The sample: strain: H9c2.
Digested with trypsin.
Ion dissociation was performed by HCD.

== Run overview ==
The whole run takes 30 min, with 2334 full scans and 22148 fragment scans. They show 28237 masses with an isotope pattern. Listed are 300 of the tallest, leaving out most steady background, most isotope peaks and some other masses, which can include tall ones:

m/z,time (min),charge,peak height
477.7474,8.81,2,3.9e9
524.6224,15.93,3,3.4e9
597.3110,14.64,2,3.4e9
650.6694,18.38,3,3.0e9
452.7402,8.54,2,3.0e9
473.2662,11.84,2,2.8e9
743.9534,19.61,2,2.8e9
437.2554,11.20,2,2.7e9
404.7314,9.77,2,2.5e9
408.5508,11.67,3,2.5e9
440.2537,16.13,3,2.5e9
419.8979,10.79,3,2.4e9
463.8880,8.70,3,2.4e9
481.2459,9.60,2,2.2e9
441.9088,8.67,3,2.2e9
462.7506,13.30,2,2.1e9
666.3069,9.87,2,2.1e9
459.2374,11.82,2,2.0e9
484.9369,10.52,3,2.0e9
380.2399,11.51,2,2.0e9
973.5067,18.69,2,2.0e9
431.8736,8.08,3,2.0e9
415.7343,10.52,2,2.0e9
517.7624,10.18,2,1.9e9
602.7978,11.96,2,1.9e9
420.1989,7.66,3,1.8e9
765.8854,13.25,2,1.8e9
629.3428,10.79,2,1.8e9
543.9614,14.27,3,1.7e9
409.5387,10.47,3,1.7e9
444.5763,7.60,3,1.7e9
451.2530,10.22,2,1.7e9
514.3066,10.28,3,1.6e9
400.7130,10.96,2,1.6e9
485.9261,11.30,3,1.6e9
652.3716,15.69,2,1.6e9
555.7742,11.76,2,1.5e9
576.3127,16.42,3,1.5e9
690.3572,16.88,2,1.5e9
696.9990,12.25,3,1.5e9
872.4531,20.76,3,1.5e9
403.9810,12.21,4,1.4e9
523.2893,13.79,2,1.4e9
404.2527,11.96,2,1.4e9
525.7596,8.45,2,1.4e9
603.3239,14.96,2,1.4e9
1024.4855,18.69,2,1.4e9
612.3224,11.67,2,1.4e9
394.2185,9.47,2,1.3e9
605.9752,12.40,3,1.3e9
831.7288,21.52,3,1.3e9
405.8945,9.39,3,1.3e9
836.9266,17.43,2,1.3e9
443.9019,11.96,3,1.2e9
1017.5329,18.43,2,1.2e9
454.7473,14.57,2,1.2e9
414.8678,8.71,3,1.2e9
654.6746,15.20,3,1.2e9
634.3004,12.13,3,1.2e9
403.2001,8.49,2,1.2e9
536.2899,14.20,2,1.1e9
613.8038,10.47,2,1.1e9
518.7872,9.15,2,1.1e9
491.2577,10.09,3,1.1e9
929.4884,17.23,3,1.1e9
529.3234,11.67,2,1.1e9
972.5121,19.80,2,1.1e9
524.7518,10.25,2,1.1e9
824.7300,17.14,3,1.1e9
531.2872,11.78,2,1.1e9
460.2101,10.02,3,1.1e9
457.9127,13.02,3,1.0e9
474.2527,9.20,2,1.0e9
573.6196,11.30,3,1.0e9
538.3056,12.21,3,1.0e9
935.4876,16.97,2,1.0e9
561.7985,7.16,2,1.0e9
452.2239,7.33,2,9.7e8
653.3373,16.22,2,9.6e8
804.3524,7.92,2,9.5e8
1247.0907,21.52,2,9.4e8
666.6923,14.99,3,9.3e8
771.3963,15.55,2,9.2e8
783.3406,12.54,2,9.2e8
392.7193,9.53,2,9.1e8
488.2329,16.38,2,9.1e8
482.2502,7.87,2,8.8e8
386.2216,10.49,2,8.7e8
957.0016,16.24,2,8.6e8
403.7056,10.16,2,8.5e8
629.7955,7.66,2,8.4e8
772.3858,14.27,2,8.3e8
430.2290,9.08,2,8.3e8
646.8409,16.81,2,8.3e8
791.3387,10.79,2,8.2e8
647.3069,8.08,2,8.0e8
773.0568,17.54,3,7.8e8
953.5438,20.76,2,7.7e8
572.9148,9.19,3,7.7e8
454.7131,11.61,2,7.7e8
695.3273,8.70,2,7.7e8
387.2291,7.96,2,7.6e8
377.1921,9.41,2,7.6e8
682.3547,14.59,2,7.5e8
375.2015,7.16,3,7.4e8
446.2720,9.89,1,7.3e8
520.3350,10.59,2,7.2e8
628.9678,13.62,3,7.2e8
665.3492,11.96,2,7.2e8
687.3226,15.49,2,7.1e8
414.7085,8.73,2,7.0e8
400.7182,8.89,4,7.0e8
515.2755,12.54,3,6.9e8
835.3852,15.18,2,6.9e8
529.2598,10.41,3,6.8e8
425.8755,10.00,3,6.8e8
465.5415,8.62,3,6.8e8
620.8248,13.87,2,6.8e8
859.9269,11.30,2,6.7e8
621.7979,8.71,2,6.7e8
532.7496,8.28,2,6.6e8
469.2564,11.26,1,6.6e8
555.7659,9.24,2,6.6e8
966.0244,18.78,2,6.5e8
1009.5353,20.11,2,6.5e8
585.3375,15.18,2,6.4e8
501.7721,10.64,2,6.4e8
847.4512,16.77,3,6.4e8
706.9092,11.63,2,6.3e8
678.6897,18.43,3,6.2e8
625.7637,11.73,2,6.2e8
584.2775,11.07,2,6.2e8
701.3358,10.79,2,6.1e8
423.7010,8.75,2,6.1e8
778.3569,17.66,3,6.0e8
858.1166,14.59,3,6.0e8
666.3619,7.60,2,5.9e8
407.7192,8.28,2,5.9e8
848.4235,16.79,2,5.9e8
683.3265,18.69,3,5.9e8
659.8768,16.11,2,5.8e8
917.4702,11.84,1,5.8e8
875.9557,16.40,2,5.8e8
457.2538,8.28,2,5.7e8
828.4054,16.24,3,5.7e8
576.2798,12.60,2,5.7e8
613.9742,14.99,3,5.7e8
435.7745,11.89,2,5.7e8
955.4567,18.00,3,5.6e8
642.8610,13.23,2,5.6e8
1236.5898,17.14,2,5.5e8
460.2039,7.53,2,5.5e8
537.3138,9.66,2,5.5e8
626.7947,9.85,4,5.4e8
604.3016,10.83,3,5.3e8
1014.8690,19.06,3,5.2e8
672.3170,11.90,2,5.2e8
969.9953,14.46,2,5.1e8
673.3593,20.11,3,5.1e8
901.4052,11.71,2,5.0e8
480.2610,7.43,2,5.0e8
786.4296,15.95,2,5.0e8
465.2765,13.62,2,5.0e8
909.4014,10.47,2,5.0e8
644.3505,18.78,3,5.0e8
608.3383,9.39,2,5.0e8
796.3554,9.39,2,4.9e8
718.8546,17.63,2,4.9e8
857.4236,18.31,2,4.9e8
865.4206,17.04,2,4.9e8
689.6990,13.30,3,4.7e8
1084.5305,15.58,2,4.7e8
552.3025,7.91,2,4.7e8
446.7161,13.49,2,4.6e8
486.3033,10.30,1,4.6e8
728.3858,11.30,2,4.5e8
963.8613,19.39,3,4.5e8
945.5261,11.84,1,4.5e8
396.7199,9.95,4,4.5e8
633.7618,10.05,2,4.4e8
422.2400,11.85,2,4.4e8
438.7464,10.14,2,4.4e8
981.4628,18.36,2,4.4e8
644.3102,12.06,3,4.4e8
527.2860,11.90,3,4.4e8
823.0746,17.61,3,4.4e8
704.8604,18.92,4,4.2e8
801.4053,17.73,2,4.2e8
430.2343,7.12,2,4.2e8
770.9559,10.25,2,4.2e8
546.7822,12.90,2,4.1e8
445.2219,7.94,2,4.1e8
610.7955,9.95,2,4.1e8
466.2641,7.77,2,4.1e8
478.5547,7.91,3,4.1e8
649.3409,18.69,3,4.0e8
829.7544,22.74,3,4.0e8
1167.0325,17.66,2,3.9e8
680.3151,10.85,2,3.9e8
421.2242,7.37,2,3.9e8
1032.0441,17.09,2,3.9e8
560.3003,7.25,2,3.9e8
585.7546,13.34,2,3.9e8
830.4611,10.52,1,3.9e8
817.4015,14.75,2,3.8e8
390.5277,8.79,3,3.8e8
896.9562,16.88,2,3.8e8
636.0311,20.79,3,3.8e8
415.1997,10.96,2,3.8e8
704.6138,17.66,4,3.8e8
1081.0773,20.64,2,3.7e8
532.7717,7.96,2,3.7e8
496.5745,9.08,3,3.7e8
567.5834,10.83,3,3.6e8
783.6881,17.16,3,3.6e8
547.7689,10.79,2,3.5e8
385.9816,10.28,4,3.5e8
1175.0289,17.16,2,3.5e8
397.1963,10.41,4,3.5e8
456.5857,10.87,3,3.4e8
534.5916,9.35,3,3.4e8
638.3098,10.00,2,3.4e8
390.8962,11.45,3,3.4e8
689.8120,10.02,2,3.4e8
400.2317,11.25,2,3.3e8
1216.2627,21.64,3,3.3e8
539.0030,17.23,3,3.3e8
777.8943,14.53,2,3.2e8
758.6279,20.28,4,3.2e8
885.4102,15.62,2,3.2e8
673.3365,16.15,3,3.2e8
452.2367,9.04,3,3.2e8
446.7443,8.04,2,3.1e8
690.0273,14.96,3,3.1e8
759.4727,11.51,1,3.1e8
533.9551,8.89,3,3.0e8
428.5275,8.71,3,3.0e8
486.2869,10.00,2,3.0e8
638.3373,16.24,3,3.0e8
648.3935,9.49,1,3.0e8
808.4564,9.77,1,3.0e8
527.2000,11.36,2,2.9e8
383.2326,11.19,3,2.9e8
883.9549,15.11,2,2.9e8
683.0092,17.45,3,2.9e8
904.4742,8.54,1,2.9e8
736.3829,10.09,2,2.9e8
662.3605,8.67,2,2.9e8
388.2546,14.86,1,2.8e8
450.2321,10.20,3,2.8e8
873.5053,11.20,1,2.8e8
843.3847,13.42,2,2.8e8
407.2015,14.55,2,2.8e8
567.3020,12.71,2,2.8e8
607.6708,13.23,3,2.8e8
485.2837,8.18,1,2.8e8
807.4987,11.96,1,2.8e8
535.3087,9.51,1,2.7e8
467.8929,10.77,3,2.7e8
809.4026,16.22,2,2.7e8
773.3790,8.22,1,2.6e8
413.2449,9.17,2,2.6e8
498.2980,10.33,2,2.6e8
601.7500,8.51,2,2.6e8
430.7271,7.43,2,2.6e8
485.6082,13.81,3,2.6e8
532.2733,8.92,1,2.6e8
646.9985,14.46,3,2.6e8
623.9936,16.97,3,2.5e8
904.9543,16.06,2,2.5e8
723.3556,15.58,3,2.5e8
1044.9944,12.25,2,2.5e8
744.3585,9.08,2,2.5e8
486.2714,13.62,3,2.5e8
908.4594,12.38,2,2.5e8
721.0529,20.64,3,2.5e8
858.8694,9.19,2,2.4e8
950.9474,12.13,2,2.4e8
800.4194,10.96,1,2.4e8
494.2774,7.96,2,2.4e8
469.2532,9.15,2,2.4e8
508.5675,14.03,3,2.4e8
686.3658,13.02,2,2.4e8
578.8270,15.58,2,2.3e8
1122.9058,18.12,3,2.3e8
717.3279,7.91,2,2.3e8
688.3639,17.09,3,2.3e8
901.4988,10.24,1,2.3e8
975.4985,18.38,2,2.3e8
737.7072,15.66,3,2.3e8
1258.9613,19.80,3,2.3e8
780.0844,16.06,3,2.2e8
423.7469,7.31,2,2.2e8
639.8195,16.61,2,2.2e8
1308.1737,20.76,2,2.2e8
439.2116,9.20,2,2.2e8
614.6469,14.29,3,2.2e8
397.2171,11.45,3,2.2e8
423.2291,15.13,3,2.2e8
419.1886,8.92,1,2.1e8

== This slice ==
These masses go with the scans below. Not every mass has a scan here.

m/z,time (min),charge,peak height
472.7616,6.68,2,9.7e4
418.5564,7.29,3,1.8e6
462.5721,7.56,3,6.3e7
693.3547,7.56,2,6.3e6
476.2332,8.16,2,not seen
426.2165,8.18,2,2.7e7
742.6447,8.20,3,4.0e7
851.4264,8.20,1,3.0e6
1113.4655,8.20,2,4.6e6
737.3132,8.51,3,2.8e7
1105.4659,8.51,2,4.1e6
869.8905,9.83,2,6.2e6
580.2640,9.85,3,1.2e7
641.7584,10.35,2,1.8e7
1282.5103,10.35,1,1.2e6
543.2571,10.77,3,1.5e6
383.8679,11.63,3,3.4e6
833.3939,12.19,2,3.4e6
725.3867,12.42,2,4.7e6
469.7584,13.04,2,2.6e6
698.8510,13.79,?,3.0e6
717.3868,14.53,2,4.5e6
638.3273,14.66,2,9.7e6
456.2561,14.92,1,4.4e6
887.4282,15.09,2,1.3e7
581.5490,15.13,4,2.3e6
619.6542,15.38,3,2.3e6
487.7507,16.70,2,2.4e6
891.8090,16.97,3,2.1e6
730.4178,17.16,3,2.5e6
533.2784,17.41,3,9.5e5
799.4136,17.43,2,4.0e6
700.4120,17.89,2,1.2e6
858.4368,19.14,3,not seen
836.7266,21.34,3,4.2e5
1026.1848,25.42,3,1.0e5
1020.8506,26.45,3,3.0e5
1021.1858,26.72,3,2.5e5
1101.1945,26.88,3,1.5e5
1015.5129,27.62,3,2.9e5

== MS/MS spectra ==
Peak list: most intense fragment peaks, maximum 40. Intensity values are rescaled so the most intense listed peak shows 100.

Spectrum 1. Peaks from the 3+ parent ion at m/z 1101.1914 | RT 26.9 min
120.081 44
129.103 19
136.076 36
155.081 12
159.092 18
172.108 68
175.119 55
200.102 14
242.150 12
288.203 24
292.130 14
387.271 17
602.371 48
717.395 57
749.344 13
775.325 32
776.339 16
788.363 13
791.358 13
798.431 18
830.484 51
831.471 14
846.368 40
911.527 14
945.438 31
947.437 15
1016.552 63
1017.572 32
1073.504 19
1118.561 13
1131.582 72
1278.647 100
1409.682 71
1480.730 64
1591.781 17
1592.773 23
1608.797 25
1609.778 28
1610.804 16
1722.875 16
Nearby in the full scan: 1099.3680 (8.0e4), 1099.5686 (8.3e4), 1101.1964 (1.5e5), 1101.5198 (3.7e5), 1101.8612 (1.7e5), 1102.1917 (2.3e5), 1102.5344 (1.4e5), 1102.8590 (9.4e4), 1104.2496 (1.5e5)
Explained peaks:
* 175.12 = y1
* 288.20 = y2
* 387.27 = y3
* 602.37 = y5
* 717.40 = y6
* 830.48 = y7
* 1016.55 = y8
* 1131.58 = y9
* 1278.65 = y10
* 1409.68 = y11
* 1480.73 = y12
* 1608.80 = y13
* 775.33 = b7
* 846.37 = b8
* 945.44 = b9
* 1073.50 = b10
* 1591.78 = y13-NH3
* 172.11 = QA-CO internal
* 200.10 = QA internal
* 242.15 = LQ internal
* 292.13 = QY internal
* 120.08 = Imm-F
* 136.08 = Imm-Y
* 159.09 = Imm-W
* 1592.77 = y13-NH3 M+1
Likeliest peptide: LEDAM[+15.9949]QAAVQYQDTLQAMFDWLDNTVIR
Confidence in the match: 0.99

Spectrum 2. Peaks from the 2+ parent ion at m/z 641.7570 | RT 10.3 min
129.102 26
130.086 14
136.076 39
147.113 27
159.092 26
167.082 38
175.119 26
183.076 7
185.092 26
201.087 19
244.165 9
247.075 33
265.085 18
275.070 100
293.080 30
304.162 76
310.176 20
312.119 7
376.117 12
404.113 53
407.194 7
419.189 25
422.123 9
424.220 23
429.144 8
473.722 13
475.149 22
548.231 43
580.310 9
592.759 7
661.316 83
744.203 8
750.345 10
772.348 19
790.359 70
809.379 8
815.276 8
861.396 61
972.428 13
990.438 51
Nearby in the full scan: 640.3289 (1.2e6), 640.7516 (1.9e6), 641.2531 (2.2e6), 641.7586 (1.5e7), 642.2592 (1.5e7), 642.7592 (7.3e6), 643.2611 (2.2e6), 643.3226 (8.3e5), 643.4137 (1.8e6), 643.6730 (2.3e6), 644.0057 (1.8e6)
Explained peaks:
* 175.12 = y1
* 304.16 = y2
* 419.19 = y3
* 548.23 = y4
* 661.32 = y5
* 790.36 = y6
* 861.40 = y7
* 990.44 = y8
* 293.08 = b2
* 422.12 = b3
* 772.35 = y6-H2O
* 972.43 = y8-H2O
* 275.07 = b2-H2O
* 404.11 = b3-H2O
* 475.15 = b4-H2O
* 265.09 = a2
* 183.08 = EA-H2O internal
* 201.09 = EA internal
Likeliest peptide: EM[+31.9898]EAELEDER
Confidence in the match: 0.90

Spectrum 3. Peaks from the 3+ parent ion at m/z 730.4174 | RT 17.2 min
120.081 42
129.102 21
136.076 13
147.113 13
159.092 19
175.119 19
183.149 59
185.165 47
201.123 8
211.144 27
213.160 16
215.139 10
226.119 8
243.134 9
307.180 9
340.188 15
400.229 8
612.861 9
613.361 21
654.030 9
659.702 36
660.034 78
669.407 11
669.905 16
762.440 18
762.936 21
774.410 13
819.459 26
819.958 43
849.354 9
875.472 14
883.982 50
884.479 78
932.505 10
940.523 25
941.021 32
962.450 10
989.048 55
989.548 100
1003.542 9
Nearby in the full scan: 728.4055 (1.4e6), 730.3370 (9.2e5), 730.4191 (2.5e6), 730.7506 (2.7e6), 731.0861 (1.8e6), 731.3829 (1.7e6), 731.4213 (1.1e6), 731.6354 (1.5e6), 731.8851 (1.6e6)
Explained peaks:
* 175.12 = y1
* 400.23 = y4
* 613.36 = y6
* 307.18 = y6++
* 612.86 = y12++
* 669.41 = y13++
* 762.44 = y15++
* 819.46 = y16++
* 883.98 = y17++
* 940.52 = y18++
* 989.05 = y19++
* 659.70 = y19+++
* 213.16 = b2
* 875.47 = y17-NH3++
* 185.17 = a2
* 226.12 = PGA internal
* 340.19 = PLE internal
* 660.03 = y19+++ M+1
* 669.91 = y13++ M+1
* 762.94 = y15++ M+1
* 819.96 = y16++ M+1
* 884.48 = y17++ M+1
* 941.02 = y18++ M+1
* 989.55 = y19++ M+1
Likeliest peptide: IVPLENGEIVVSLVNGRPGAR
Confidence in the match: 0.99

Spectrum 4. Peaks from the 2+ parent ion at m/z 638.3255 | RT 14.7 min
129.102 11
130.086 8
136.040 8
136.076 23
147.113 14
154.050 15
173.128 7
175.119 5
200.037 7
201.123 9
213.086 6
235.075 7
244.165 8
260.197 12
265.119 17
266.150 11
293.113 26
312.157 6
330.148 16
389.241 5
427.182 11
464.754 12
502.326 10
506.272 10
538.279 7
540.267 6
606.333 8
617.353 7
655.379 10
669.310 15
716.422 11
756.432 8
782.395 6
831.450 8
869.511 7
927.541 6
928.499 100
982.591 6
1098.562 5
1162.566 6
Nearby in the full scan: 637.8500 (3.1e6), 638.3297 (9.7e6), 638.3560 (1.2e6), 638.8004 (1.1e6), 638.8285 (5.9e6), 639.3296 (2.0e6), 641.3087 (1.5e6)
Explained peaks:
* 147.11 = y1
* 260.20 = y2
* 389.24 = y3
* 502.33 = y4
* 617.35 = y5
* 716.42 = y6
* 831.45 = y7
* 928.50 = y8
* 464.75 = y8++
* 538.28 = y9++
* 1162.57 = y10
* 201.12 = b2
* 129.10 = y1-H2O
* 130.09 = y1-NH3
* 506.27 = y9-CH4SO++
* 330.15 = b3-H2O
* 173.13 = a2
* 606.33 = precursor-CH4SO++
* 213.09 = PD internal
* 235.08 = SM[+15.9949] internal
* 312.16 = PDV internal
* 427.18 = PDVD internal
* 540.27 = PDVDL internal
* 669.31 = PDVDLE internal
Likeliest peptide: ISM[+15.9949]PDVDLELK
Confidence in the match: 0.99

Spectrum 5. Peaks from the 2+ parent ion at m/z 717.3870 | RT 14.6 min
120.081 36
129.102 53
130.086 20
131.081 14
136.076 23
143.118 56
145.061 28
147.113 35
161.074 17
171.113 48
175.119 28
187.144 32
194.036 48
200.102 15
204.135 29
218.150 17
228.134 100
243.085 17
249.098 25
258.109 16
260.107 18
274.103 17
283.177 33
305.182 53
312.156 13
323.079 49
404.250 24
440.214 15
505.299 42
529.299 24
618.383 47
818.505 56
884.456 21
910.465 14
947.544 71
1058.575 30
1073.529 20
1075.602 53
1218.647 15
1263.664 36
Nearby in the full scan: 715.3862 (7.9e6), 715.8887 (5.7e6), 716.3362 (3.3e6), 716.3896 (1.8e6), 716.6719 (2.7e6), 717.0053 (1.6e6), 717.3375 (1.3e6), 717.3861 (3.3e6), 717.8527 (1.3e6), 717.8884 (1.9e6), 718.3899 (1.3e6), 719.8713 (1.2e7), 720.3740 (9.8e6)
Explained peaks:
* 147.11 = y1
* 204.14 = y2
* 305.18 = y3
* 404.25 = y4
* 505.30 = y5
* 618.38 = y6
* 818.51 = y8
* 947.54 = y9
* 1075.60 = y10
* 1263.66 = y12
* 171.11 = b2
* 228.13 = b3
* 129.10 = y1-H2O
* 130.09 = y1-NH3
* 1058.58 = y10-NH3
* 529.30 = y10-H2O++
* 143.12 = a2
* 258.11 = QE internal
* 260.11 = MQ internal
Likeliest peptide: VAGMQETVLTVTGK
Confidence in the match: 0.99

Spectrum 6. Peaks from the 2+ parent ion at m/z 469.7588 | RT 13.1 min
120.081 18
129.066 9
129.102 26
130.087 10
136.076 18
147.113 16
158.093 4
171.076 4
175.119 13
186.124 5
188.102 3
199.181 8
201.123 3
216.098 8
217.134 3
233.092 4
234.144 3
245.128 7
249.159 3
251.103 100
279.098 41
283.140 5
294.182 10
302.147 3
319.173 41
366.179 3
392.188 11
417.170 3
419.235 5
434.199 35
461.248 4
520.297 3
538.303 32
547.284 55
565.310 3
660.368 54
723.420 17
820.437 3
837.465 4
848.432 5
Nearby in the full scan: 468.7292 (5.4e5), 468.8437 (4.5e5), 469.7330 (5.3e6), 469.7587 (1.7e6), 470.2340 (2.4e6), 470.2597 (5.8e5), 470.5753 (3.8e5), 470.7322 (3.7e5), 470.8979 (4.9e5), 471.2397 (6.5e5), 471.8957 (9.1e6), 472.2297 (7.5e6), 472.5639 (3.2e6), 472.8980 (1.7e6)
Explained peaks:
* 147.11 = y1
* 294.18 = y2
* 538.30 = y4
* 723.42 = y6
* 837.47 = y7
* 419.24 = y7++
* 216.10 = b2
* 129.10 = y1-H2O
* 130.09 = y1-NH3
* 820.44 = y7-NH3
* 188.10 = a2
* 245.13 = a3
* 461.25 = precursor-NH3++
* 120.08 = Imm-F
Likeliest peptide: TNGKPFFK
Confidence in the match: 0.99

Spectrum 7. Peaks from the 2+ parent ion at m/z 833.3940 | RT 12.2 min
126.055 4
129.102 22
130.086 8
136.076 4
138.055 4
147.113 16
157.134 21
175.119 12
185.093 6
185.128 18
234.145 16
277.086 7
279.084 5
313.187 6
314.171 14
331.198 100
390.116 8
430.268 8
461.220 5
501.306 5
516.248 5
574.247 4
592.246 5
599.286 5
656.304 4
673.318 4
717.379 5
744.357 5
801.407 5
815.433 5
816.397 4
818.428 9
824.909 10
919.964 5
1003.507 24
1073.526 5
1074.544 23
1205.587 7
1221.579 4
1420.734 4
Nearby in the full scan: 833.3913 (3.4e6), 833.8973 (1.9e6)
Explained peaks:
* 147.11 = y1
* 234.15 = y2
* 331.20 = y3
* 430.27 = y4
* 501.31 = y5
* 717.38 = y7
* 818.43 = y8
* 1003.51 = y10
* 1074.54 = y11
* 1221.58 = y12
* 185.13 = b2
* 314.17 = b3
* 592.25 = b5
* 129.10 = y1-H2O
* 130.09 = y1-NH3
* 313.19 = y3-H2O
* 801.41 = y8-NH3
* 599.29 = b6-CH4SO
* 656.30 = b7-CH4SO
* 157.13 = a2
* 185.09 = PS internal
* 279.08 = MM[+15.9949] internal
Likeliest peptide: ALEMM[+15.9949]AGQTTDAVPSK
Confidence in the match: 0.55
Lower-ranked matches: ALEM[+15.9949]MAGQTTDAVPSK - 0.45
The fragments leave the site open.

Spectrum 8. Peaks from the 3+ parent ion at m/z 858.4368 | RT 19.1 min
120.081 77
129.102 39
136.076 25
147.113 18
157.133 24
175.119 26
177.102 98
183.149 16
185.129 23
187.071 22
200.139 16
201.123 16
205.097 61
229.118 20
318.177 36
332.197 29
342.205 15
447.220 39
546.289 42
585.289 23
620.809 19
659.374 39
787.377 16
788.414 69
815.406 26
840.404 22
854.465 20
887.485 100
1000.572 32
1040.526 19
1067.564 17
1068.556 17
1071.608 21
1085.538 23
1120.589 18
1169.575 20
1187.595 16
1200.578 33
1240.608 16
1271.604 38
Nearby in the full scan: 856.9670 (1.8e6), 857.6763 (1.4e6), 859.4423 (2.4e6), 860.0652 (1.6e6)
Explained peaks:
* 147.11 = y1
* 318.18 = y3
* 447.22 = y4
* 546.29 = y5
* 659.37 = y6
* 788.41 = y7
* 887.49 = y8
* 1000.57 = y9
* 1071.61 = y10
* 1120.59 = y21++
* 205.10 = b2
* 1187.60 = b11
* 787.38 = b15++
* 129.10 = y1-H2O
* 1169.58 = b11-H2O
* 177.10 = a2
* 157.13 = AI-CO internal
* 185.13 = AI internal
* 187.07 = GE internal
* 201.12 = SL internal
* 229.12 = EV internal
* 342.21 = IVE internal
* 120.08 = Imm-F
Likeliest peptide: GFEPASLKEEVGEEAIVELVENGK
Confidence in the match: 0.99

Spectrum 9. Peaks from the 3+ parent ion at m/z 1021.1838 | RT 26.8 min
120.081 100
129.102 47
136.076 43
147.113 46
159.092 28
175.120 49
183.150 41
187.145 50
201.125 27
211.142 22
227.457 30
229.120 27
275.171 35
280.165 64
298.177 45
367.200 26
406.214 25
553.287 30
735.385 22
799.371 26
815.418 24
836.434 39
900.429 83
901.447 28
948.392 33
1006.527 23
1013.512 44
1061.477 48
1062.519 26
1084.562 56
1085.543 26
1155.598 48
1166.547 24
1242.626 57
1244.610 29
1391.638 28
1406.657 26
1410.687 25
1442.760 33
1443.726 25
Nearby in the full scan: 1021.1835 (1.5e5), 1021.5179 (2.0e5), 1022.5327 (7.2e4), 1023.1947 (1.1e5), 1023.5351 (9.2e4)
Explained peaks:
* 147.11 = y1
* 275.17 = y3
* 406.21 = y4
* 553.29 = y5
* 799.37 = y7
* 900.43 = y8
* 1013.51 = y9
* 1084.56 = y10
* 1155.60 = y11
* 1242.63 = y12
* 1442.76 = y14
* 948.39 = b9
* 1061.48 = b10
* 129.10 = y1-H2O
* 201.13 = y2-NH3
* 735.39 = y7-CH4SO
* 836.43 = y8-CH4SO
* 1391.64 = b13-NH3
* 187.15 = a2
* 280.17 = LSP-H2O internal
* 298.18 = LSP internal
* 120.08 = Imm-F
Likeliest peptide: TLSEDSSNNIFLSPISISAALTM[+15.9949]VFMGAK as its M+1 isotope
Confidence in the match: 0.90

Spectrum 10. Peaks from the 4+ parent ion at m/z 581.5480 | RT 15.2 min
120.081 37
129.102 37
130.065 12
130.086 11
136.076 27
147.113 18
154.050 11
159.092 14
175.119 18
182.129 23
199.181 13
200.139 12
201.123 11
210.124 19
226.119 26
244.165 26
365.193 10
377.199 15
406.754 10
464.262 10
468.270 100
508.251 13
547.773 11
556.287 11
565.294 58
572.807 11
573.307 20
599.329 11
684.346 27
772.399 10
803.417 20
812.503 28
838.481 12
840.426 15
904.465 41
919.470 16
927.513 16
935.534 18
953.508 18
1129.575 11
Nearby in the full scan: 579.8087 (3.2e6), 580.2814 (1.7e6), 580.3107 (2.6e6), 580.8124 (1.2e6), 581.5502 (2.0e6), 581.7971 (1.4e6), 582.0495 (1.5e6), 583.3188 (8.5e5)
Explained peaks:
* 175.12 = y1
* 599.33 = y5
* 803.42 = y7
* 904.47 = y8
* 1129.58 = y10
* 565.29 = y10++
* 377.20 = y10+++
* 365.19 = b3
* 464.26 = b4
* 684.35 = b6
* 508.25 = y9-NH3++
* 556.29 = y10-H2O++
* 840.43 = y15-NH3++
* 201.12 = LS internal
* 226.12 = PQ internal
* 120.08 = Imm-F
* 136.08 = Imm-Y
* 159.09 = Imm-W
Likeliest peptide: QHVVYGPWNLPQTGFSHLSR
Confidence in the match: 0.90

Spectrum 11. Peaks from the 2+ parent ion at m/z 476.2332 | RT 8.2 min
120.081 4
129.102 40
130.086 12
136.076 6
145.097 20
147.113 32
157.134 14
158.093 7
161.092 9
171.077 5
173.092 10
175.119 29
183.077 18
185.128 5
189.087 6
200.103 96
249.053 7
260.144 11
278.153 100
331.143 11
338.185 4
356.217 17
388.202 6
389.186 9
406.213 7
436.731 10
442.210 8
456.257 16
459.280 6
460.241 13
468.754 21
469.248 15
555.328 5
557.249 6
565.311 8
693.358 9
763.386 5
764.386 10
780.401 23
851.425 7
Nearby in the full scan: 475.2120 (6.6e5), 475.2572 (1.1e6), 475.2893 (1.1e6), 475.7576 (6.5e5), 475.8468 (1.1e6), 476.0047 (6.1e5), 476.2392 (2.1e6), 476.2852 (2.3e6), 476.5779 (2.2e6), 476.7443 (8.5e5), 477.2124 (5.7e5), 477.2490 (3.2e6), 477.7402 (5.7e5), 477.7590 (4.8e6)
Explained peaks:
* 147.11 = y1
* 763.39 = y7
* 189.09 = b2
* 129.10 = y1-H2O
* 130.09 = y1-NH3
* 171.08 = b2-H2O
* 161.09 = a2
Likeliest peptide: TSASTDIEK
Confidence in the match: 0.90

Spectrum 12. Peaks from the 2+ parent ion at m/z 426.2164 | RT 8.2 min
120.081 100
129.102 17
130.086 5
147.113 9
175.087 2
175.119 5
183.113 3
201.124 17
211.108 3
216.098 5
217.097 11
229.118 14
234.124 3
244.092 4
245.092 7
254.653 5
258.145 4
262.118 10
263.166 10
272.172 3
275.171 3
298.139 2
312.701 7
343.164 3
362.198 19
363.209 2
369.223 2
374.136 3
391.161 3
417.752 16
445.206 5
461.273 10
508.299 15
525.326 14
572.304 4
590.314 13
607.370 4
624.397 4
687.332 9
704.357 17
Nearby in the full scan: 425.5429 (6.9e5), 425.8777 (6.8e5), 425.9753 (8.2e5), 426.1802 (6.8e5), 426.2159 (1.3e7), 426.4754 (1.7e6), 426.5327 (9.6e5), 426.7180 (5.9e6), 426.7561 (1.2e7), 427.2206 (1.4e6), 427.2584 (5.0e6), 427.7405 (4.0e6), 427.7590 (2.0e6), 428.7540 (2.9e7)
Explained peaks:
* 147.11 = y1
* 275.17 = y2
* 461.27 = y4
* 590.31 = y5
* 704.36 = y6
* 262.12 = b2
* 391.16 = b3
* 129.10 = y1-H2O
* 130.09 = y1-NH3
* 258.15 = y2-NH3
* 572.30 = y5-H2O
* 687.33 = y6-NH3
* 245.09 = b2-NH3
* 374.14 = b3-NH3
* 234.12 = a2
* 201.12 = EV-CO internal
* 211.11 = EV-H2O internal
* 216.10 = SQ internal
* 229.12 = EV internal
* 244.09 = NE internal
* 343.16 = NEV internal
* 120.08 = Imm-F
Likeliest peptide: FNEVSQK
Confidence in the match: 0.99

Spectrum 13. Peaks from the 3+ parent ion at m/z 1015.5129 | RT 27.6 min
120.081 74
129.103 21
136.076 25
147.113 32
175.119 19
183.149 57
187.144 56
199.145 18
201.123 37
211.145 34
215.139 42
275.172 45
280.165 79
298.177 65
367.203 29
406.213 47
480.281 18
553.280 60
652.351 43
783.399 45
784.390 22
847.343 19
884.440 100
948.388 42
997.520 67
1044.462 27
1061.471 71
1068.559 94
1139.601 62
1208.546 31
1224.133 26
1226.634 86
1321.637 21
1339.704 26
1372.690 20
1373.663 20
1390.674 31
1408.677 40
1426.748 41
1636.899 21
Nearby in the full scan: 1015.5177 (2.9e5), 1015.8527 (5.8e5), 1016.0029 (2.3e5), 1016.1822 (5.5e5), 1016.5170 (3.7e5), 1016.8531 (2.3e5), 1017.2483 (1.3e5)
Explained peaks:
* 147.11 = y1
* 275.17 = y3
* 406.21 = y4
* 553.28 = y5
* 652.35 = y6
* 783.40 = y7
* 884.44 = y8
* 997.52 = y9
* 1068.56 = y10
* 1139.60 = y11
* 1226.63 = y12
* 1339.70 = y13
* 1426.75 = y14
* 1636.90 = y16
* 215.14 = b2
* 948.39 = b9
* 1061.47 = b10
* 1208.55 = b11
* 1321.64 = b12
* 1408.68 = b13
* 129.10 = y1-H2O
* 201.12 = y2-NH3
* 1044.46 = b10-NH3
* 1390.67 = b13-H2O
* 187.14 = a2
* 183.15 = PI-CO internal
* 211.15 = PI internal
* 280.17 = LSP-H2O internal
* 298.18 = LSP internal
* 120.08 = Imm-F
Likeliest peptide: TLSEDSSNNIFLSPISISAALTMVFMGAK
Confidence in the match: 0.99

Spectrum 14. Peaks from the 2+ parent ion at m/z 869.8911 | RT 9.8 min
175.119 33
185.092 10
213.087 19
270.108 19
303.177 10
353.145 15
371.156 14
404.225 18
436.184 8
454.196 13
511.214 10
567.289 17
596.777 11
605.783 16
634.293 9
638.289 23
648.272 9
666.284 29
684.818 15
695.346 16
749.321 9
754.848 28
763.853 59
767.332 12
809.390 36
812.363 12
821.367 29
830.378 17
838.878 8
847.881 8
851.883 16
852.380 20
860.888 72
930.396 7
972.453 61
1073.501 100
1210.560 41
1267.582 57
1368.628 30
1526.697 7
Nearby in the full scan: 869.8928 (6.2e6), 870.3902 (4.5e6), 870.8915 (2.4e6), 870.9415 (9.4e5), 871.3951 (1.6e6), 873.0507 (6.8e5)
Explained peaks:
* 175.12 = y1
* 303.18 = y2
* 404.23 = y3
* 567.29 = y4
* 695.35 = y5
* 809.39 = y6
* 972.45 = y7
* 1073.50 = y8
* 1210.56 = y9
* 605.78 = y9++
* 1267.58 = y10
* 634.29 = y10++
* 1368.63 = y11
* 684.82 = y11++
* 1526.70 = y13
* 763.85 = y13++
* 821.37 = y14++
* 213.09 = b2
* 270.11 = b3
* 371.16 = b4
* 666.28 = b7
* 767.33 = b8
* 930.40 = b9
* 596.78 = y9-H2O++
* 754.85 = y13-H2O++
* 812.36 = y14-H2O++
* 353.15 = b4-H2O
* 454.20 = b5-H2O
* 511.21 = b6-H2O
* 648.27 = b7-H2O
* 749.32 = b8-H2O
* 185.09 = a2
* 638.29 = a7
* 860.89 = precursor-H2O++
Likeliest peptide: PDGTTGHTYNQYTQR
Confidence in the match: 0.99

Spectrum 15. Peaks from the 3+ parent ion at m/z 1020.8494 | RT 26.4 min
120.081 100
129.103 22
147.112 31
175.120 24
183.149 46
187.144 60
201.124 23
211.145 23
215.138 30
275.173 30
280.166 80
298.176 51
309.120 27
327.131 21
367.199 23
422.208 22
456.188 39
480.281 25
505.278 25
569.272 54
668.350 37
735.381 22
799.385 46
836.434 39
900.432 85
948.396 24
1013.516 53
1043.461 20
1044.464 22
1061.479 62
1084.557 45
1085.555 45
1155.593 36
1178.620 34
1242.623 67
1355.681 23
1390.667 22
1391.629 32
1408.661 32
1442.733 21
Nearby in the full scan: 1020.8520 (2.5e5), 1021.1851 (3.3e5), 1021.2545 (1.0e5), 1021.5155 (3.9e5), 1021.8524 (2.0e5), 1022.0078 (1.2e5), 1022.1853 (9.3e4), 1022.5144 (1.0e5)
Against scan 13, this peptide measures about 16.01 Da heavier. The peaks in common include that scan's b2, b9, b10, b13, y1 and y3. Moved by the same mass: scan 13's y6 to 668.35, y8 to 900.43, y9 to 1013.52, y10 to 1084.56, y11 to 1155.59.
Explained peaks:
* 147.11 = y1
* 275.17 = y3
* 422.21 = y4
* 569.27 = y5
* 668.35 = y6
* 799.39 = y7
* 900.43 = y8
* 1013.52 = y9
* 1084.56 = y10
* 1155.59 = y11
* 1242.62 = y12
* 1355.68 = y13
* 1442.73 = y14
* 215.14 = b2
* 948.40 = b9
* 1061.48 = b10
* 1408.66 = b13
* 129.10 = y1-H2O
* 201.12 = y2-NH3
* 505.28 = y5-CH4SO
* 836.43 = y8-CH4SO
* 1178.62 = y12-CH4SO
* 1043.46 = b10-H2O
* 1044.46 = b10-NH3
* 1390.67 = b13-H2O
* 1391.63 = b13-NH3
* 187.14 = a2
* 183.15 = PI-CO internal
* 211.15 = PI internal
* 280.17 = LSP-H2O internal
* 298.18 = LSP internal
* 120.08 = Imm-F
* 1085.56 = y10 M+1
Likeliest peptide: TLSEDSSNNIFLSPISISAALTMVFM[+15.9949]GAK
Confidence in the match: 0.99

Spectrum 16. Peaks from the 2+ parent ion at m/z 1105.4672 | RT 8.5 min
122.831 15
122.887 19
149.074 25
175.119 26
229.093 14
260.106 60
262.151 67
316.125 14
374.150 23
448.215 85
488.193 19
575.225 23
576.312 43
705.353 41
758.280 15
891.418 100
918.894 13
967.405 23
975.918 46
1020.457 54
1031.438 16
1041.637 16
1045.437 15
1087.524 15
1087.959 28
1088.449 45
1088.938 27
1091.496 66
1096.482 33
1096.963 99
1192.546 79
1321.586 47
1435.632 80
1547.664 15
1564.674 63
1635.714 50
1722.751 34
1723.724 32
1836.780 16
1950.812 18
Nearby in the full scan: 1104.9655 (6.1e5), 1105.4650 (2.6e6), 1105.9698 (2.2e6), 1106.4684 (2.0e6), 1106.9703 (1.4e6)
Explained peaks:
* 175.12 = y1
* 262.15 = y2
* 448.22 = y4
* 576.31 = y5
* 705.35 = y6
* 891.42 = y8
* 1020.46 = y9
* 1091.50 = y10
* 1192.55 = y11
* 1321.59 = y12
* 1435.63 = y13
* 1564.67 = y14
* 1635.71 = y15
* 1722.75 = y16
* 1836.78 = y17
* 918.89 = y17++
* 1950.81 = y18
* 975.92 = y18++
* 260.11 = b2
* 374.15 = b3
* 488.19 = b4
* 575.23 = b5
* 967.41 = y18-NH3++
* 1031.44 = y19-NH3++
* 758.28 = b7-NH3
* 1096.96 = precursor-NH3++
* 229.09 = NN internal
* 316.13 = NNS internal
Likeliest peptide: MQNNSAENETAEGEEKGESR
Confidence in the match: 0.99

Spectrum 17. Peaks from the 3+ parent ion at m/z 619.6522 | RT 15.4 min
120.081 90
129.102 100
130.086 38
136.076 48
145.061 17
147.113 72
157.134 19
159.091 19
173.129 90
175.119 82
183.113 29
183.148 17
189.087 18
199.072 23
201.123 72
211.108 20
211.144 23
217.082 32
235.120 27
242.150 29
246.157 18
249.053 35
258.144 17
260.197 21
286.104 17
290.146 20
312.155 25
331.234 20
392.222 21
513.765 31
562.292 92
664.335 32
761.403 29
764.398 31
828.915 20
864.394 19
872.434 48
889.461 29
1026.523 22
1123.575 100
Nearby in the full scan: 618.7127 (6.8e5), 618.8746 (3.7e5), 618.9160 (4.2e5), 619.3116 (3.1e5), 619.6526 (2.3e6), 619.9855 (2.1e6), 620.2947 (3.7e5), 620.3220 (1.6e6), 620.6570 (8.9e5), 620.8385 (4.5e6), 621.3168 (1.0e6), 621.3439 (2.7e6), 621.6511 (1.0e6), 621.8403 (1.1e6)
Explained peaks:
* 147.11 = y1
* 260.20 = y2
* 331.23 = y3
* 761.40 = y7
* 889.46 = y8
* 1026.52 = y9
* 513.77 = y9++
* 1123.58 = y10
* 562.29 = y10++
* 664.34 = y12++
* 764.40 = y14++
* 828.92 = y15++
* 872.43 = y16++
* 201.12 = b2
* 129.10 = y1-H2O
* 130.09 = y1-NH3
* 183.11 = b2-H2O
* 312.16 = b3-H2O
* 173.13 = a2
* 189.09 = SE-CO internal
* 199.07 = SE-H2O internal
* 217.08 = SE internal
* 235.12 = PH internal
* 258.14 = SLG internal
* 120.08 = Imm-F
Likeliest peptide: LSESLGFPHQSLDDALK
Confidence in the match: 0.99

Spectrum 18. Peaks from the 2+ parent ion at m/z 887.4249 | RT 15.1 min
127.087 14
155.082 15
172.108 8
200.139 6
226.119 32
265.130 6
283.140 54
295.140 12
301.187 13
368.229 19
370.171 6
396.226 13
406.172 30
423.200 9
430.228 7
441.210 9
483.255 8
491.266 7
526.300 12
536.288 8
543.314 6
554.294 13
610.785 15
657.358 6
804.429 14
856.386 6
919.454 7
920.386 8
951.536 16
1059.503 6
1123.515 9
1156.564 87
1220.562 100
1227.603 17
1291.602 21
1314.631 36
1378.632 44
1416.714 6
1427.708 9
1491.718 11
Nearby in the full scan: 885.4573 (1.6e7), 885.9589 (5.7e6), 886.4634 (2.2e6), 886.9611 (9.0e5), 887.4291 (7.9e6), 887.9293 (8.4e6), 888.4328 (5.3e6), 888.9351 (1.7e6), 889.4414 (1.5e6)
Explained peaks:
* 301.19 = y3
* 430.23 = y4
* 543.31 = y5
* 657.36 = y6
* 804.43 = y7
* 919.45 = y8
* 1123.52 = y10
* 1220.56 = y11
* 610.79 = y11++
* 1291.60 = y12
* 1378.63 = y13
* 1491.72 = y14
* 155.08 = b2
* 283.14 = b3
* 396.23 = b4
* 483.26 = b5
* 554.29 = b6
* 1156.56 = y11-CH4SO
* 1227.60 = y12-CH4SO
* 1314.63 = y13-CH4SO
* 265.13 = b3-H2O
* 536.29 = b6-H2O
* 127.09 = a2
* 368.23 = a4
* 526.30 = a6
* 226.12 = PQ internal
Likeliest peptide: GPQISAPGM[+15.9949]DFNLEGPK
Confidence in the match: 0.99

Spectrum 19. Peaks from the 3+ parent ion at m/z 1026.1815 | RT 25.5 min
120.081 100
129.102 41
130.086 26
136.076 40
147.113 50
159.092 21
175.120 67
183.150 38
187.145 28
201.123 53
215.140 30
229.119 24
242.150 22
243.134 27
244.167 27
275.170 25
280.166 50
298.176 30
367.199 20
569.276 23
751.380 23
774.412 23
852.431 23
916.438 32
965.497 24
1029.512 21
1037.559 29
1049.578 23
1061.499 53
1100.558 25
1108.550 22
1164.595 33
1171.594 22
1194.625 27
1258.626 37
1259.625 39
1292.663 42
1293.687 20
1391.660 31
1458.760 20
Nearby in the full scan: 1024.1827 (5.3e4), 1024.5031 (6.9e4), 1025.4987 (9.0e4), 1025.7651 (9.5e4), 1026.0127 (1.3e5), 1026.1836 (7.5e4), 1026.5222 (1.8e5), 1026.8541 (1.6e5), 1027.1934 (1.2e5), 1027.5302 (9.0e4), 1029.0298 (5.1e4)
Relative to scan 15, this peptide measures about 16.00 Da heavier. The peaks in common include that scan's b2, b10, y1, y3 and y5. Moved by the same mass: scan 15's y8 to 916.44, y9 to 1029.51, y10 to 1100.56, y11 to 1171.59, y12 to 1258.63.
Explained peaks:
* 147.11 = y1
* 275.17 = y3
* 569.28 = y5
* 916.44 = y8
* 1029.51 = y9
* 1100.56 = y10
* 1171.59 = y11
* 1258.63 = y12
* 1458.76 = y14
* 215.14 = b2
* 1061.50 = b10
* 129.10 = y1-H2O
* 130.09 = y1-NH3
* 201.12 = y2-NH3
* 751.38 = y7-CH4SO
* 852.43 = y8-CH4SO
* 1194.63 = y12-CH4SO
* 1391.66 = b13-NH3
* 187.15 = a2
* 280.17 = LSP-H2O internal
* 298.18 = LSP internal
* 120.08 = Imm-F
* 1259.63 = y12 M+1
Likeliest peptide: TLSEDSSNNIFLSPISISAALTM[+15.9949]VFM[+15.9949]GAK
Confidence in the match: 0.90

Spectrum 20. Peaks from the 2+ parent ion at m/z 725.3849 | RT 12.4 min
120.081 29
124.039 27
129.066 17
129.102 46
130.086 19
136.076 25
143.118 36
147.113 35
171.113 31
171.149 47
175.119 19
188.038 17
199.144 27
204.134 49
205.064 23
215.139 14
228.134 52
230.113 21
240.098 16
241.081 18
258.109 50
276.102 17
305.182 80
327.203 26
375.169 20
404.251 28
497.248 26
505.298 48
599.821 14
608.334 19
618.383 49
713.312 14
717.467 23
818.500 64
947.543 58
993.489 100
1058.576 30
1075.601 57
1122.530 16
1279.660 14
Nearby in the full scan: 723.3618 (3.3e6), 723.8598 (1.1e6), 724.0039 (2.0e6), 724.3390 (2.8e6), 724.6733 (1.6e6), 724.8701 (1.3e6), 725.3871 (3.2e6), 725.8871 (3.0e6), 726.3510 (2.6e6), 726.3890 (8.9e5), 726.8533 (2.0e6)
Relative to scan 5, this peptide measures about 16.00 Da heavier. Shared peaks include scan 5's y2, y3, y4, y5, y6, y8, y9 and y10. Shifted by that mass: that scan's y12 to 1279.66.
Explained peaks:
* 147.11 = y1
* 204.13 = y2
* 305.18 = y3
* 404.25 = y4
* 505.30 = y5
* 618.38 = y6
* 818.50 = y8
* 947.54 = y9
* 1075.60 = y10
* 1279.66 = y12
* 171.11 = b2
* 228.13 = b3
* 375.17 = b4
* 129.10 = y1-H2O
* 130.09 = y1-NH3
* 1058.58 = y10-NH3
* 143.12 = a2
* 129.07 = AG internal
* 205.06 = GM[+15.9949] internal
* 215.14 = LT internal
* 230.11 = QE-CO internal
* 240.10 = QE-H2O internal
* 258.11 = QE internal
* 276.10 = M[+15.9949]Q internal
Likeliest peptide: VAGM[+15.9949]QETVLTVTGK
Confidence in the match: 0.99

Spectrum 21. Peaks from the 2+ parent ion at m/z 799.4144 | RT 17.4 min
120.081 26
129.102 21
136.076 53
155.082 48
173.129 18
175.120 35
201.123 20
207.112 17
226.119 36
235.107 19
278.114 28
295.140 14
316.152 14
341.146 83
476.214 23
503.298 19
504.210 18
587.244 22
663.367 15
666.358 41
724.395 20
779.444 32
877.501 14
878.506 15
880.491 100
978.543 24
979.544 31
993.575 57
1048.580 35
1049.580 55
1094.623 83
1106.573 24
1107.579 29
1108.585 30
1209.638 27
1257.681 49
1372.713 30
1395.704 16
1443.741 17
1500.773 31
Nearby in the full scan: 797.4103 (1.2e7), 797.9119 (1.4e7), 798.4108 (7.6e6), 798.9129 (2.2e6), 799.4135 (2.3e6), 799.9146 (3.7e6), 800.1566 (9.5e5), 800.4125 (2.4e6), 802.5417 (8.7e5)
Explained peaks:
* 175.12 = y1
* 503.30 = y5
* 666.36 = y6
* 779.44 = y7
* 880.49 = y8
* 993.58 = y9
* 1094.62 = y10
* 1257.68 = y11
* 1372.71 = y12
* 1443.74 = y13
* 1500.77 = y14
* 155.08 = b2
* 226.12 = b3
* 341.15 = b4
* 504.21 = b5
* 587.24 = b6-H2O
* 476.21 = a5
* 173.13 = VT-CO internal
* 201.12 = VT internal
* 207.11 = YA-CO internal
* 235.11 = YA internal
* 136.08 = Imm-Y
Likeliest peptide: PGADYTITLYAVTGR
Confidence in the match: 0.99

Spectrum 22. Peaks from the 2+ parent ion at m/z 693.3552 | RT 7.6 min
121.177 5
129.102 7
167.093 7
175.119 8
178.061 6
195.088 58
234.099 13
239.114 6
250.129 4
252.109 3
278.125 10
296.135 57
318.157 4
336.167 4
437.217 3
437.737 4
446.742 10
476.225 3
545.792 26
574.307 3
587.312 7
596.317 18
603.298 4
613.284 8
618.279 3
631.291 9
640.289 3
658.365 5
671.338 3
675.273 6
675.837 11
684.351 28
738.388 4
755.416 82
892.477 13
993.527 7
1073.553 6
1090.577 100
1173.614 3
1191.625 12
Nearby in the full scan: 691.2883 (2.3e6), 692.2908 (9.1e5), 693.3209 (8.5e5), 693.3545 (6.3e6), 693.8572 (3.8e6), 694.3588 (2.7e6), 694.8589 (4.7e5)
Explained peaks:
* 175.12 = y1
* 658.37 = y6
* 755.42 = y7
* 892.48 = y8
* 446.74 = y8++
* 993.53 = y9
* 1090.58 = y10
* 545.79 = y10++
* 1191.63 = y11
* 596.32 = y11++
* 195.09 = b2
* 296.14 = b3
* 631.29 = b6
* 738.39 = y7-NH3
* 1073.55 = y10-NH3
* 1173.61 = y11-H2O
* 587.31 = y11-H2O++
* 278.13 = b3-H2O
* 476.23 = b5-H2O
* 613.28 = b6-H2O
* 167.09 = a2
* 603.30 = a6
* 684.35 = precursor-H2O++
* 239.11 = HT internal
* 318.16 = HTP-H2O internal
* 336.17 = HTP internal
* 437.22 = HTPT internal
Likeliest peptide: GHTPTHPGALNQR
Confidence in the match: 0.99

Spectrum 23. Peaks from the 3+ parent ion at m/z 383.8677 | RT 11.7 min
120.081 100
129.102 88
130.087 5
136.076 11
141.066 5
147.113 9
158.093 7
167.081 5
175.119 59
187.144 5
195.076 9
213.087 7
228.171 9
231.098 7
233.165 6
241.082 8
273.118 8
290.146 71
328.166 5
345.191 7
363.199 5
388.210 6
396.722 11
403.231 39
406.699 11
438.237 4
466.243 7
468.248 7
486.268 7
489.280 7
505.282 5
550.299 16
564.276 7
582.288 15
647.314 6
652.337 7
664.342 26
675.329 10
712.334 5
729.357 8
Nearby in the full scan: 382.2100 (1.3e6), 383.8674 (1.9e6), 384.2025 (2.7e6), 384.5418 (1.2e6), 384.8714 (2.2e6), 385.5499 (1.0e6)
Explained peaks:
* 175.12 = y1
* 290.15 = y2
* 403.23 = y3
* 550.30 = y4
* 664.34 = y5
* 396.72 = y6++
* 158.09 = y1-NH3
* 273.12 = y2-NH3
* 647.31 = y5-NH3
* 388.21 = y6-NH3++
* 241.08 = b2-H2O
* 468.25 = b4-H2O
* 582.29 = b5-H2O
* 729.36 = b6-H2O
* 231.10 = a2
* 228.17 = VK internal
* 489.28 = VKNF internal
* 120.08 = Imm-F
Likeliest peptide: EEVKNFLDR
Confidence in the match: 0.99

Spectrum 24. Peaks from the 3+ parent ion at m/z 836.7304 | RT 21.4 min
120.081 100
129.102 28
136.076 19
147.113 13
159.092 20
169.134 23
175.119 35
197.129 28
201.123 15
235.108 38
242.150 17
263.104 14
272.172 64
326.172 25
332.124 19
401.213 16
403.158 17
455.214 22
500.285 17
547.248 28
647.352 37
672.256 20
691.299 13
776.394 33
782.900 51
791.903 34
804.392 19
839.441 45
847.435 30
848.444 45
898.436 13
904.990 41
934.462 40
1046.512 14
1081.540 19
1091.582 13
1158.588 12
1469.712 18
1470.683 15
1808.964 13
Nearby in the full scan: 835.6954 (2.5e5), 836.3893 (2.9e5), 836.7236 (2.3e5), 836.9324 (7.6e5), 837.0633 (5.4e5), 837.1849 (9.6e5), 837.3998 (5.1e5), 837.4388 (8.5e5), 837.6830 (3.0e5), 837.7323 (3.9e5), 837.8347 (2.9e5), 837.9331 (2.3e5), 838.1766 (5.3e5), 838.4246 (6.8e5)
Explained peaks: no ion series assigned
Likeliest peptide: not identified
Seems to contain ions of: LTAEQAHFFLHSVTLIPVEEFSAEFVEPR, 4+, precursor 836.68. Ions: y1 175.12, y2 272.17, y3 401.21, y4 500.29, y5 647.35, y6 776.39, y7 847.44, b8 898.44, y8 934.46, b10 1158.59, b16 1808.96

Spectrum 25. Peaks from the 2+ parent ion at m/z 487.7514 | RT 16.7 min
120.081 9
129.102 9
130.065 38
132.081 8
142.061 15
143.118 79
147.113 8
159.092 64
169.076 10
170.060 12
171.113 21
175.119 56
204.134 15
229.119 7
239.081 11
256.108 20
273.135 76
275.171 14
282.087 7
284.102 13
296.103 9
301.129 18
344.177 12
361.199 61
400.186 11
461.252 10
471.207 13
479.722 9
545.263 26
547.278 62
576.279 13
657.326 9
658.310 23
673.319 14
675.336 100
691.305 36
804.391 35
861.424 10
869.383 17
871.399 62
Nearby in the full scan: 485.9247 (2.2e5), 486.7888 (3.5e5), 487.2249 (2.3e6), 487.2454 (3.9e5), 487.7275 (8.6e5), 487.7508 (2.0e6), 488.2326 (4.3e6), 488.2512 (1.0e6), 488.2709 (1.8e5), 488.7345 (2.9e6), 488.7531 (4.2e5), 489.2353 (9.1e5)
Explained peaks:
* 147.11 = y1
* 204.13 = y2
* 275.17 = y3
* 461.25 = y4
* 576.28 = y5
* 691.31 = y6
* 804.39 = y7
* 171.11 = b2
* 129.10 = y1-H2O
* 143.12 = a2
* 159.09 = Imm-W
Likeliest peptide: GLLDDWAGK
Confidence in the match: 0.99

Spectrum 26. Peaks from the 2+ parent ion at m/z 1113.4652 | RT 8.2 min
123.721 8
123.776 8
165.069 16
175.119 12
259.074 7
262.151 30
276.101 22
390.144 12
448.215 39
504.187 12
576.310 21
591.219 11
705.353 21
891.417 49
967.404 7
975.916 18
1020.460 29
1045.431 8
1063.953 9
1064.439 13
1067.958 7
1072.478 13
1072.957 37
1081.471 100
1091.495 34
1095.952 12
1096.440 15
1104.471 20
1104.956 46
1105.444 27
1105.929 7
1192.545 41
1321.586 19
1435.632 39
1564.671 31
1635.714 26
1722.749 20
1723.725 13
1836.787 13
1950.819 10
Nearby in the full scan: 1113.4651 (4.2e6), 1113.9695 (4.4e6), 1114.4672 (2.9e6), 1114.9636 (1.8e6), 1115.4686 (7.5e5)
Against scan 16, the neutral mass is about 16.00 Da heavier. Shared peaks include that scan's y12, y13, y14, y15, y16, y17, y18 and y18++. Shifted by that mass: scan 16's b2 to 276.10, b3 to 390.14, b4 to 504.19, b5 to 591.22.
Explained peaks:
* 175.12 = y1
* 262.15 = y2
* 448.22 = y4
* 576.31 = y5
* 705.35 = y6
* 891.42 = y8
* 1020.46 = y9
* 1091.50 = y10
* 1192.55 = y11
* 1321.59 = y12
* 1435.63 = y13
* 1564.67 = y14
* 1635.71 = y15
* 1722.75 = y16
* 1836.79 = y17
* 1950.82 = y18
* 975.92 = y18++
* 276.10 = b2
* 390.14 = b3
* 504.19 = b4
* 591.22 = b5
* 967.40 = y18-NH3++
* 259.07 = b2-NH3
* 1081.47 = precursor-CH4SO++
* 1104.96 = precursor-NH3++
Likeliest peptide: M[+15.9949]QNNSAENETAEGEEKGESR
Confidence in the match: 0.99

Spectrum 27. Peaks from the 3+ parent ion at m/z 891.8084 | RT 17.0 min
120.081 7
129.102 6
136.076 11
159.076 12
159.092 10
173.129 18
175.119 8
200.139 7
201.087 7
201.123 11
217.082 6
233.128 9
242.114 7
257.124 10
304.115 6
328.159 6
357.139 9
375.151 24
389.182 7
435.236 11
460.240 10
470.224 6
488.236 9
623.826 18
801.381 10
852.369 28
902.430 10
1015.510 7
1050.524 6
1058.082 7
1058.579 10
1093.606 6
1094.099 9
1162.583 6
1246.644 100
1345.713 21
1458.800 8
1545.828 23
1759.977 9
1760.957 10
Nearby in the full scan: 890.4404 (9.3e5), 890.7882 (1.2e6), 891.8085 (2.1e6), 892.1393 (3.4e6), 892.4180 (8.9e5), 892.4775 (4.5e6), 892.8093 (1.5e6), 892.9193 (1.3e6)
Explained peaks:
* 175.12 = y1
* 435.24 = y3
* 1050.52 = y8
* 1246.64 = y10
* 623.83 = y10++
* 1345.71 = y11
* 1458.80 = y12
* 1545.83 = y13
* 1759.98 = y15
* 1058.08 = y19++
* 1093.61 = y20++
* 159.08 = b2
* 375.15 = b4
* 488.24 = b5
* 1015.51 = b11
* 242.11 = b3-H2O
* 357.14 = b4-H2O
* 470.22 = b5-H2O
* 460.24 = a5
* 173.13 = VT-CO internal
* 201.12 = VT internal
* 217.08 = TD internal
* 257.12 = AGQ internal
* 304.12 = STD internal
* 136.08 = Imm-Y
* 1058.58 = y19++ M+1
* 1094.10 = y20++ M+1
Likeliest peptide: ASTDIAGQAVTISLVPVEEQTKPYR
Confidence in the match: 0.99

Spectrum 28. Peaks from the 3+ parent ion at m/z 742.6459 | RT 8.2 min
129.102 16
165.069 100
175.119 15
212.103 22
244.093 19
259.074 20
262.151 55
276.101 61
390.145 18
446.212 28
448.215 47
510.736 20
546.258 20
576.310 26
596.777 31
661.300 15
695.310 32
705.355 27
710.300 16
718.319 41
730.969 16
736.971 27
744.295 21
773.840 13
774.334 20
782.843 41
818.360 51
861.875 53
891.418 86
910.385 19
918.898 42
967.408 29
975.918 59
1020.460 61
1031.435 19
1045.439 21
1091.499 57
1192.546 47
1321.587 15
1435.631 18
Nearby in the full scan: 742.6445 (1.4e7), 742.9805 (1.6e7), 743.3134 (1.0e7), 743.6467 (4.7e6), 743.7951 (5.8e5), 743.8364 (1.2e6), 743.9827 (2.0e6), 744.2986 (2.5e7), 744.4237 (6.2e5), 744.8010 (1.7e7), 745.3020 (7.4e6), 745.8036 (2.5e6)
Same neutral mass as scan 26, in a different charge state and at about the same time. Recurring here: that scan's y6, y8, y9, y10, y11, y12, y13 and y18++.
Explained peaks:
* 175.12 = y1
* 262.15 = y2
* 448.22 = y4
* 576.31 = y5
* 705.36 = y6
* 891.42 = y8
* 446.21 = y8++
* 1020.46 = y9
* 510.74 = y9++
* 1091.50 = y10
* 546.26 = y10++
* 1192.55 = y11
* 596.78 = y11++
* 1321.59 = y12
* 661.30 = y12++
* 1435.63 = y13
* 718.32 = y13++
* 782.84 = y14++
* 818.36 = y15++
* 861.88 = y16++
* 918.90 = y17++
* 975.92 = y18++
* 276.10 = b2
* 390.15 = b3
* 773.84 = y14-H2O++
* 774.33 = y14-NH3++
* 910.39 = y17-NH3++
* 967.41 = y18-NH3++
* 1031.44 = y19-NH3++
* 212.10 = b2-CH4SO
* 259.07 = b2-NH3
* 736.97 = precursor-NH3+++
* 244.09 = EN internal
Likeliest peptide: M[+15.9949]QNNSAENETAEGEEKGESR
Confidence in the match: 0.99

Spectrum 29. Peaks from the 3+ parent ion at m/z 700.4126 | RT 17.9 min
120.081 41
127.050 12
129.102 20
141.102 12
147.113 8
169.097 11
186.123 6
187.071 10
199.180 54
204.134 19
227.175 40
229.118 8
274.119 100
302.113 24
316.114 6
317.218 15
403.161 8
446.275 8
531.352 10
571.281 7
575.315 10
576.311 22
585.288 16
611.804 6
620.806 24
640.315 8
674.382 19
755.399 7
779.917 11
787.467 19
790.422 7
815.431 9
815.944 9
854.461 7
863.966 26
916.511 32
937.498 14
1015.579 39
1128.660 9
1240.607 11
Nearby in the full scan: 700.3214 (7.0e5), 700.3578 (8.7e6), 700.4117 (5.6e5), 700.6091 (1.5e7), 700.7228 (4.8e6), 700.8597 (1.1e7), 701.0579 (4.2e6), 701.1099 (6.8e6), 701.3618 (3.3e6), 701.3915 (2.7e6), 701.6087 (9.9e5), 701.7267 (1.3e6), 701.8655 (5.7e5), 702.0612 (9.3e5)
Explained peaks: no ion series assigned
Likeliest peptide: none found

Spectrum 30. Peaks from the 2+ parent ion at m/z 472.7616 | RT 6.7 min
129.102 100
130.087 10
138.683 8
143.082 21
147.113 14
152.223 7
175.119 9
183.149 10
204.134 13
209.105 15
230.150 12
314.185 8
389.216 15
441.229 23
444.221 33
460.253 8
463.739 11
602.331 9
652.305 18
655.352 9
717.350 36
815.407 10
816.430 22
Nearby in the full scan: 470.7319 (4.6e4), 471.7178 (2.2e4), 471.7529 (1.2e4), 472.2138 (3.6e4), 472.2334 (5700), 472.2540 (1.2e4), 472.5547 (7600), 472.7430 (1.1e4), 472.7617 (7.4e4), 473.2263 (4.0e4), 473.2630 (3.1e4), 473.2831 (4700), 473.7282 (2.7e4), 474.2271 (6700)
Explained peaks:
* 147.11 = y1
* 204.13 = y2
* 389.22 = y4
* 460.25 = y5
* 602.33 = y7
* 717.35 = y8
* 816.43 = y9
* 129.10 = y1-H2O
* 130.09 = y1-NH3
* 314.19 = y3-H2O
Likeliest peptide: KVDAAAGQGK
Confidence in the match: 0.99

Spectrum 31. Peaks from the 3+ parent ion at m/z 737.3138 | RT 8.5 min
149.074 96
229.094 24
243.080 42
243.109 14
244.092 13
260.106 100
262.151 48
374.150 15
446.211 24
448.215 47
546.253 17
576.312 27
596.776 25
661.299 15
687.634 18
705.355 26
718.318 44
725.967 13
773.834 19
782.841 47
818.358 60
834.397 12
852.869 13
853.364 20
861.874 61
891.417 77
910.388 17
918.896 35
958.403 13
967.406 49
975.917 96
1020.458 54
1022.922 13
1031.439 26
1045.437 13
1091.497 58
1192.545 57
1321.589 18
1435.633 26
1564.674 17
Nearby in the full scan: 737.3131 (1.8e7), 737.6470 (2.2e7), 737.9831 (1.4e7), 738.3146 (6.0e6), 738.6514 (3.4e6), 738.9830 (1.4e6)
Same neutral mass as scan 16, at another charge and at about the same time. Recurring here: scan 16's y9, y10, y11, y12, y13, y14, y17++ and y18++.
Explained peaks:
* 262.15 = y2
* 448.22 = y4
* 576.31 = y5
* 705.36 = y6
* 834.40 = y7
* 891.42 = y8
* 446.21 = y8++
* 1020.46 = y9
* 1091.50 = y10
* 546.25 = y10++
* 1192.55 = y11
* 596.78 = y11++
* 1321.59 = y12
* 661.30 = y12++
* 1435.63 = y13
* 718.32 = y13++
* 1564.67 = y14
* 782.84 = y14++
* 818.36 = y15++
* 861.87 = y16++
* 918.90 = y17++
* 975.92 = y18++
* 260.11 = b2
* 374.15 = b3
* 773.83 = y14-H2O++
* 852.87 = y16-H2O++
* 853.36 = y16-NH3++
* 967.41 = y18-NH3++
* 1031.44 = y19-NH3++
* 243.08 = b2-NH3
* 229.09 = NN internal
* 243.11 = QN internal
* 244.09 = EN internal
Likeliest peptide: MQNNSAENETAEGEEKGESR
Confidence in the match: 0.99

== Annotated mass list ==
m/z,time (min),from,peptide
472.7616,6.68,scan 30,KVDAAAGQGK
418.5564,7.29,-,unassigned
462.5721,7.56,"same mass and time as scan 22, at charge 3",GHTPTHPGALNQR
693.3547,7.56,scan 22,GHTPTHPGALNQR
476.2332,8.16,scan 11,TSASTDIEK
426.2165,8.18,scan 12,FNEVSQK
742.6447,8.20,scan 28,M[+15.9949]QNNSAENETAEGEEKGESR
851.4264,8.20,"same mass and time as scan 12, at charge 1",FNEVSQK
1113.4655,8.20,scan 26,M[+15.9949]QNNSAENETAEGEEKGESR
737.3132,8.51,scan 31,MQNNSAENETAEGEEKGESR
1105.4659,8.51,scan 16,MQNNSAENETAEGEEKGESR
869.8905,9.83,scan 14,PDGTTGHTYNQYTQR
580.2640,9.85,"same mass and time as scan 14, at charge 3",PDGTTGHTYNQYTQR
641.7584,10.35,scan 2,EM[+31.9898]EAELEDER
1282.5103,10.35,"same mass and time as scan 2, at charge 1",EM[+31.9898]EAELEDER
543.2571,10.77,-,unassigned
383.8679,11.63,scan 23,EEVKNFLDR
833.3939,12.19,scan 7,ALEMM[+15.9949]AGQTTDAVPSK (site uncertain)
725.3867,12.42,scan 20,VAGM[+15.9949]QETVLTVTGK
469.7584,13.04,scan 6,TNGKPFFK
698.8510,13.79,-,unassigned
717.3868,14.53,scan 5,VAGMQETVLTVTGK
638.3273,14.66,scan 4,ISM[+15.9949]PDVDLELK
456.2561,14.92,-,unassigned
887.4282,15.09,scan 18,GPQISAPGM[+15.9949]DFNLEGPK
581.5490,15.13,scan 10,QHVVYGPWNLPQTGFSHLSR
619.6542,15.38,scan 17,LSESLGFPHQSLDDALK
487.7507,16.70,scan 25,GLLDDWAGK
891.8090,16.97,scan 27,ASTDIAGQAVTISLVPVEEQTKPYR
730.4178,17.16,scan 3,IVPLENGEIVVSLVNGRPGAR
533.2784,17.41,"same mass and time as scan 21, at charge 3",PGADYTITLYAVTGR
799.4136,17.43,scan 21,PGADYTITLYAVTGR
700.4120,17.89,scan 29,unassigned
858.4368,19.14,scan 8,GFEPASLKEEVGEEAIVELVENGK
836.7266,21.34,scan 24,unassigned
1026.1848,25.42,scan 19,TLSEDSSNNIFLSPISISAALTM[+15.9949]VFM[+15.9949]GAK
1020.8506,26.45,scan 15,TLSEDSSNNIFLSPISISAALTMVFM[+15.9949]GAK
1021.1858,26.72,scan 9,TLSEDSSNNIFLSPISISAALTM[+15.9949]VFMGAK as its M+1 isotope
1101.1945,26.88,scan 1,LEDAM[+15.9949]QAAVQYQDTLQAMFDWLDNTVIR
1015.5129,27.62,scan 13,TLSEDSSNNIFLSPISISAALTMVFMGAK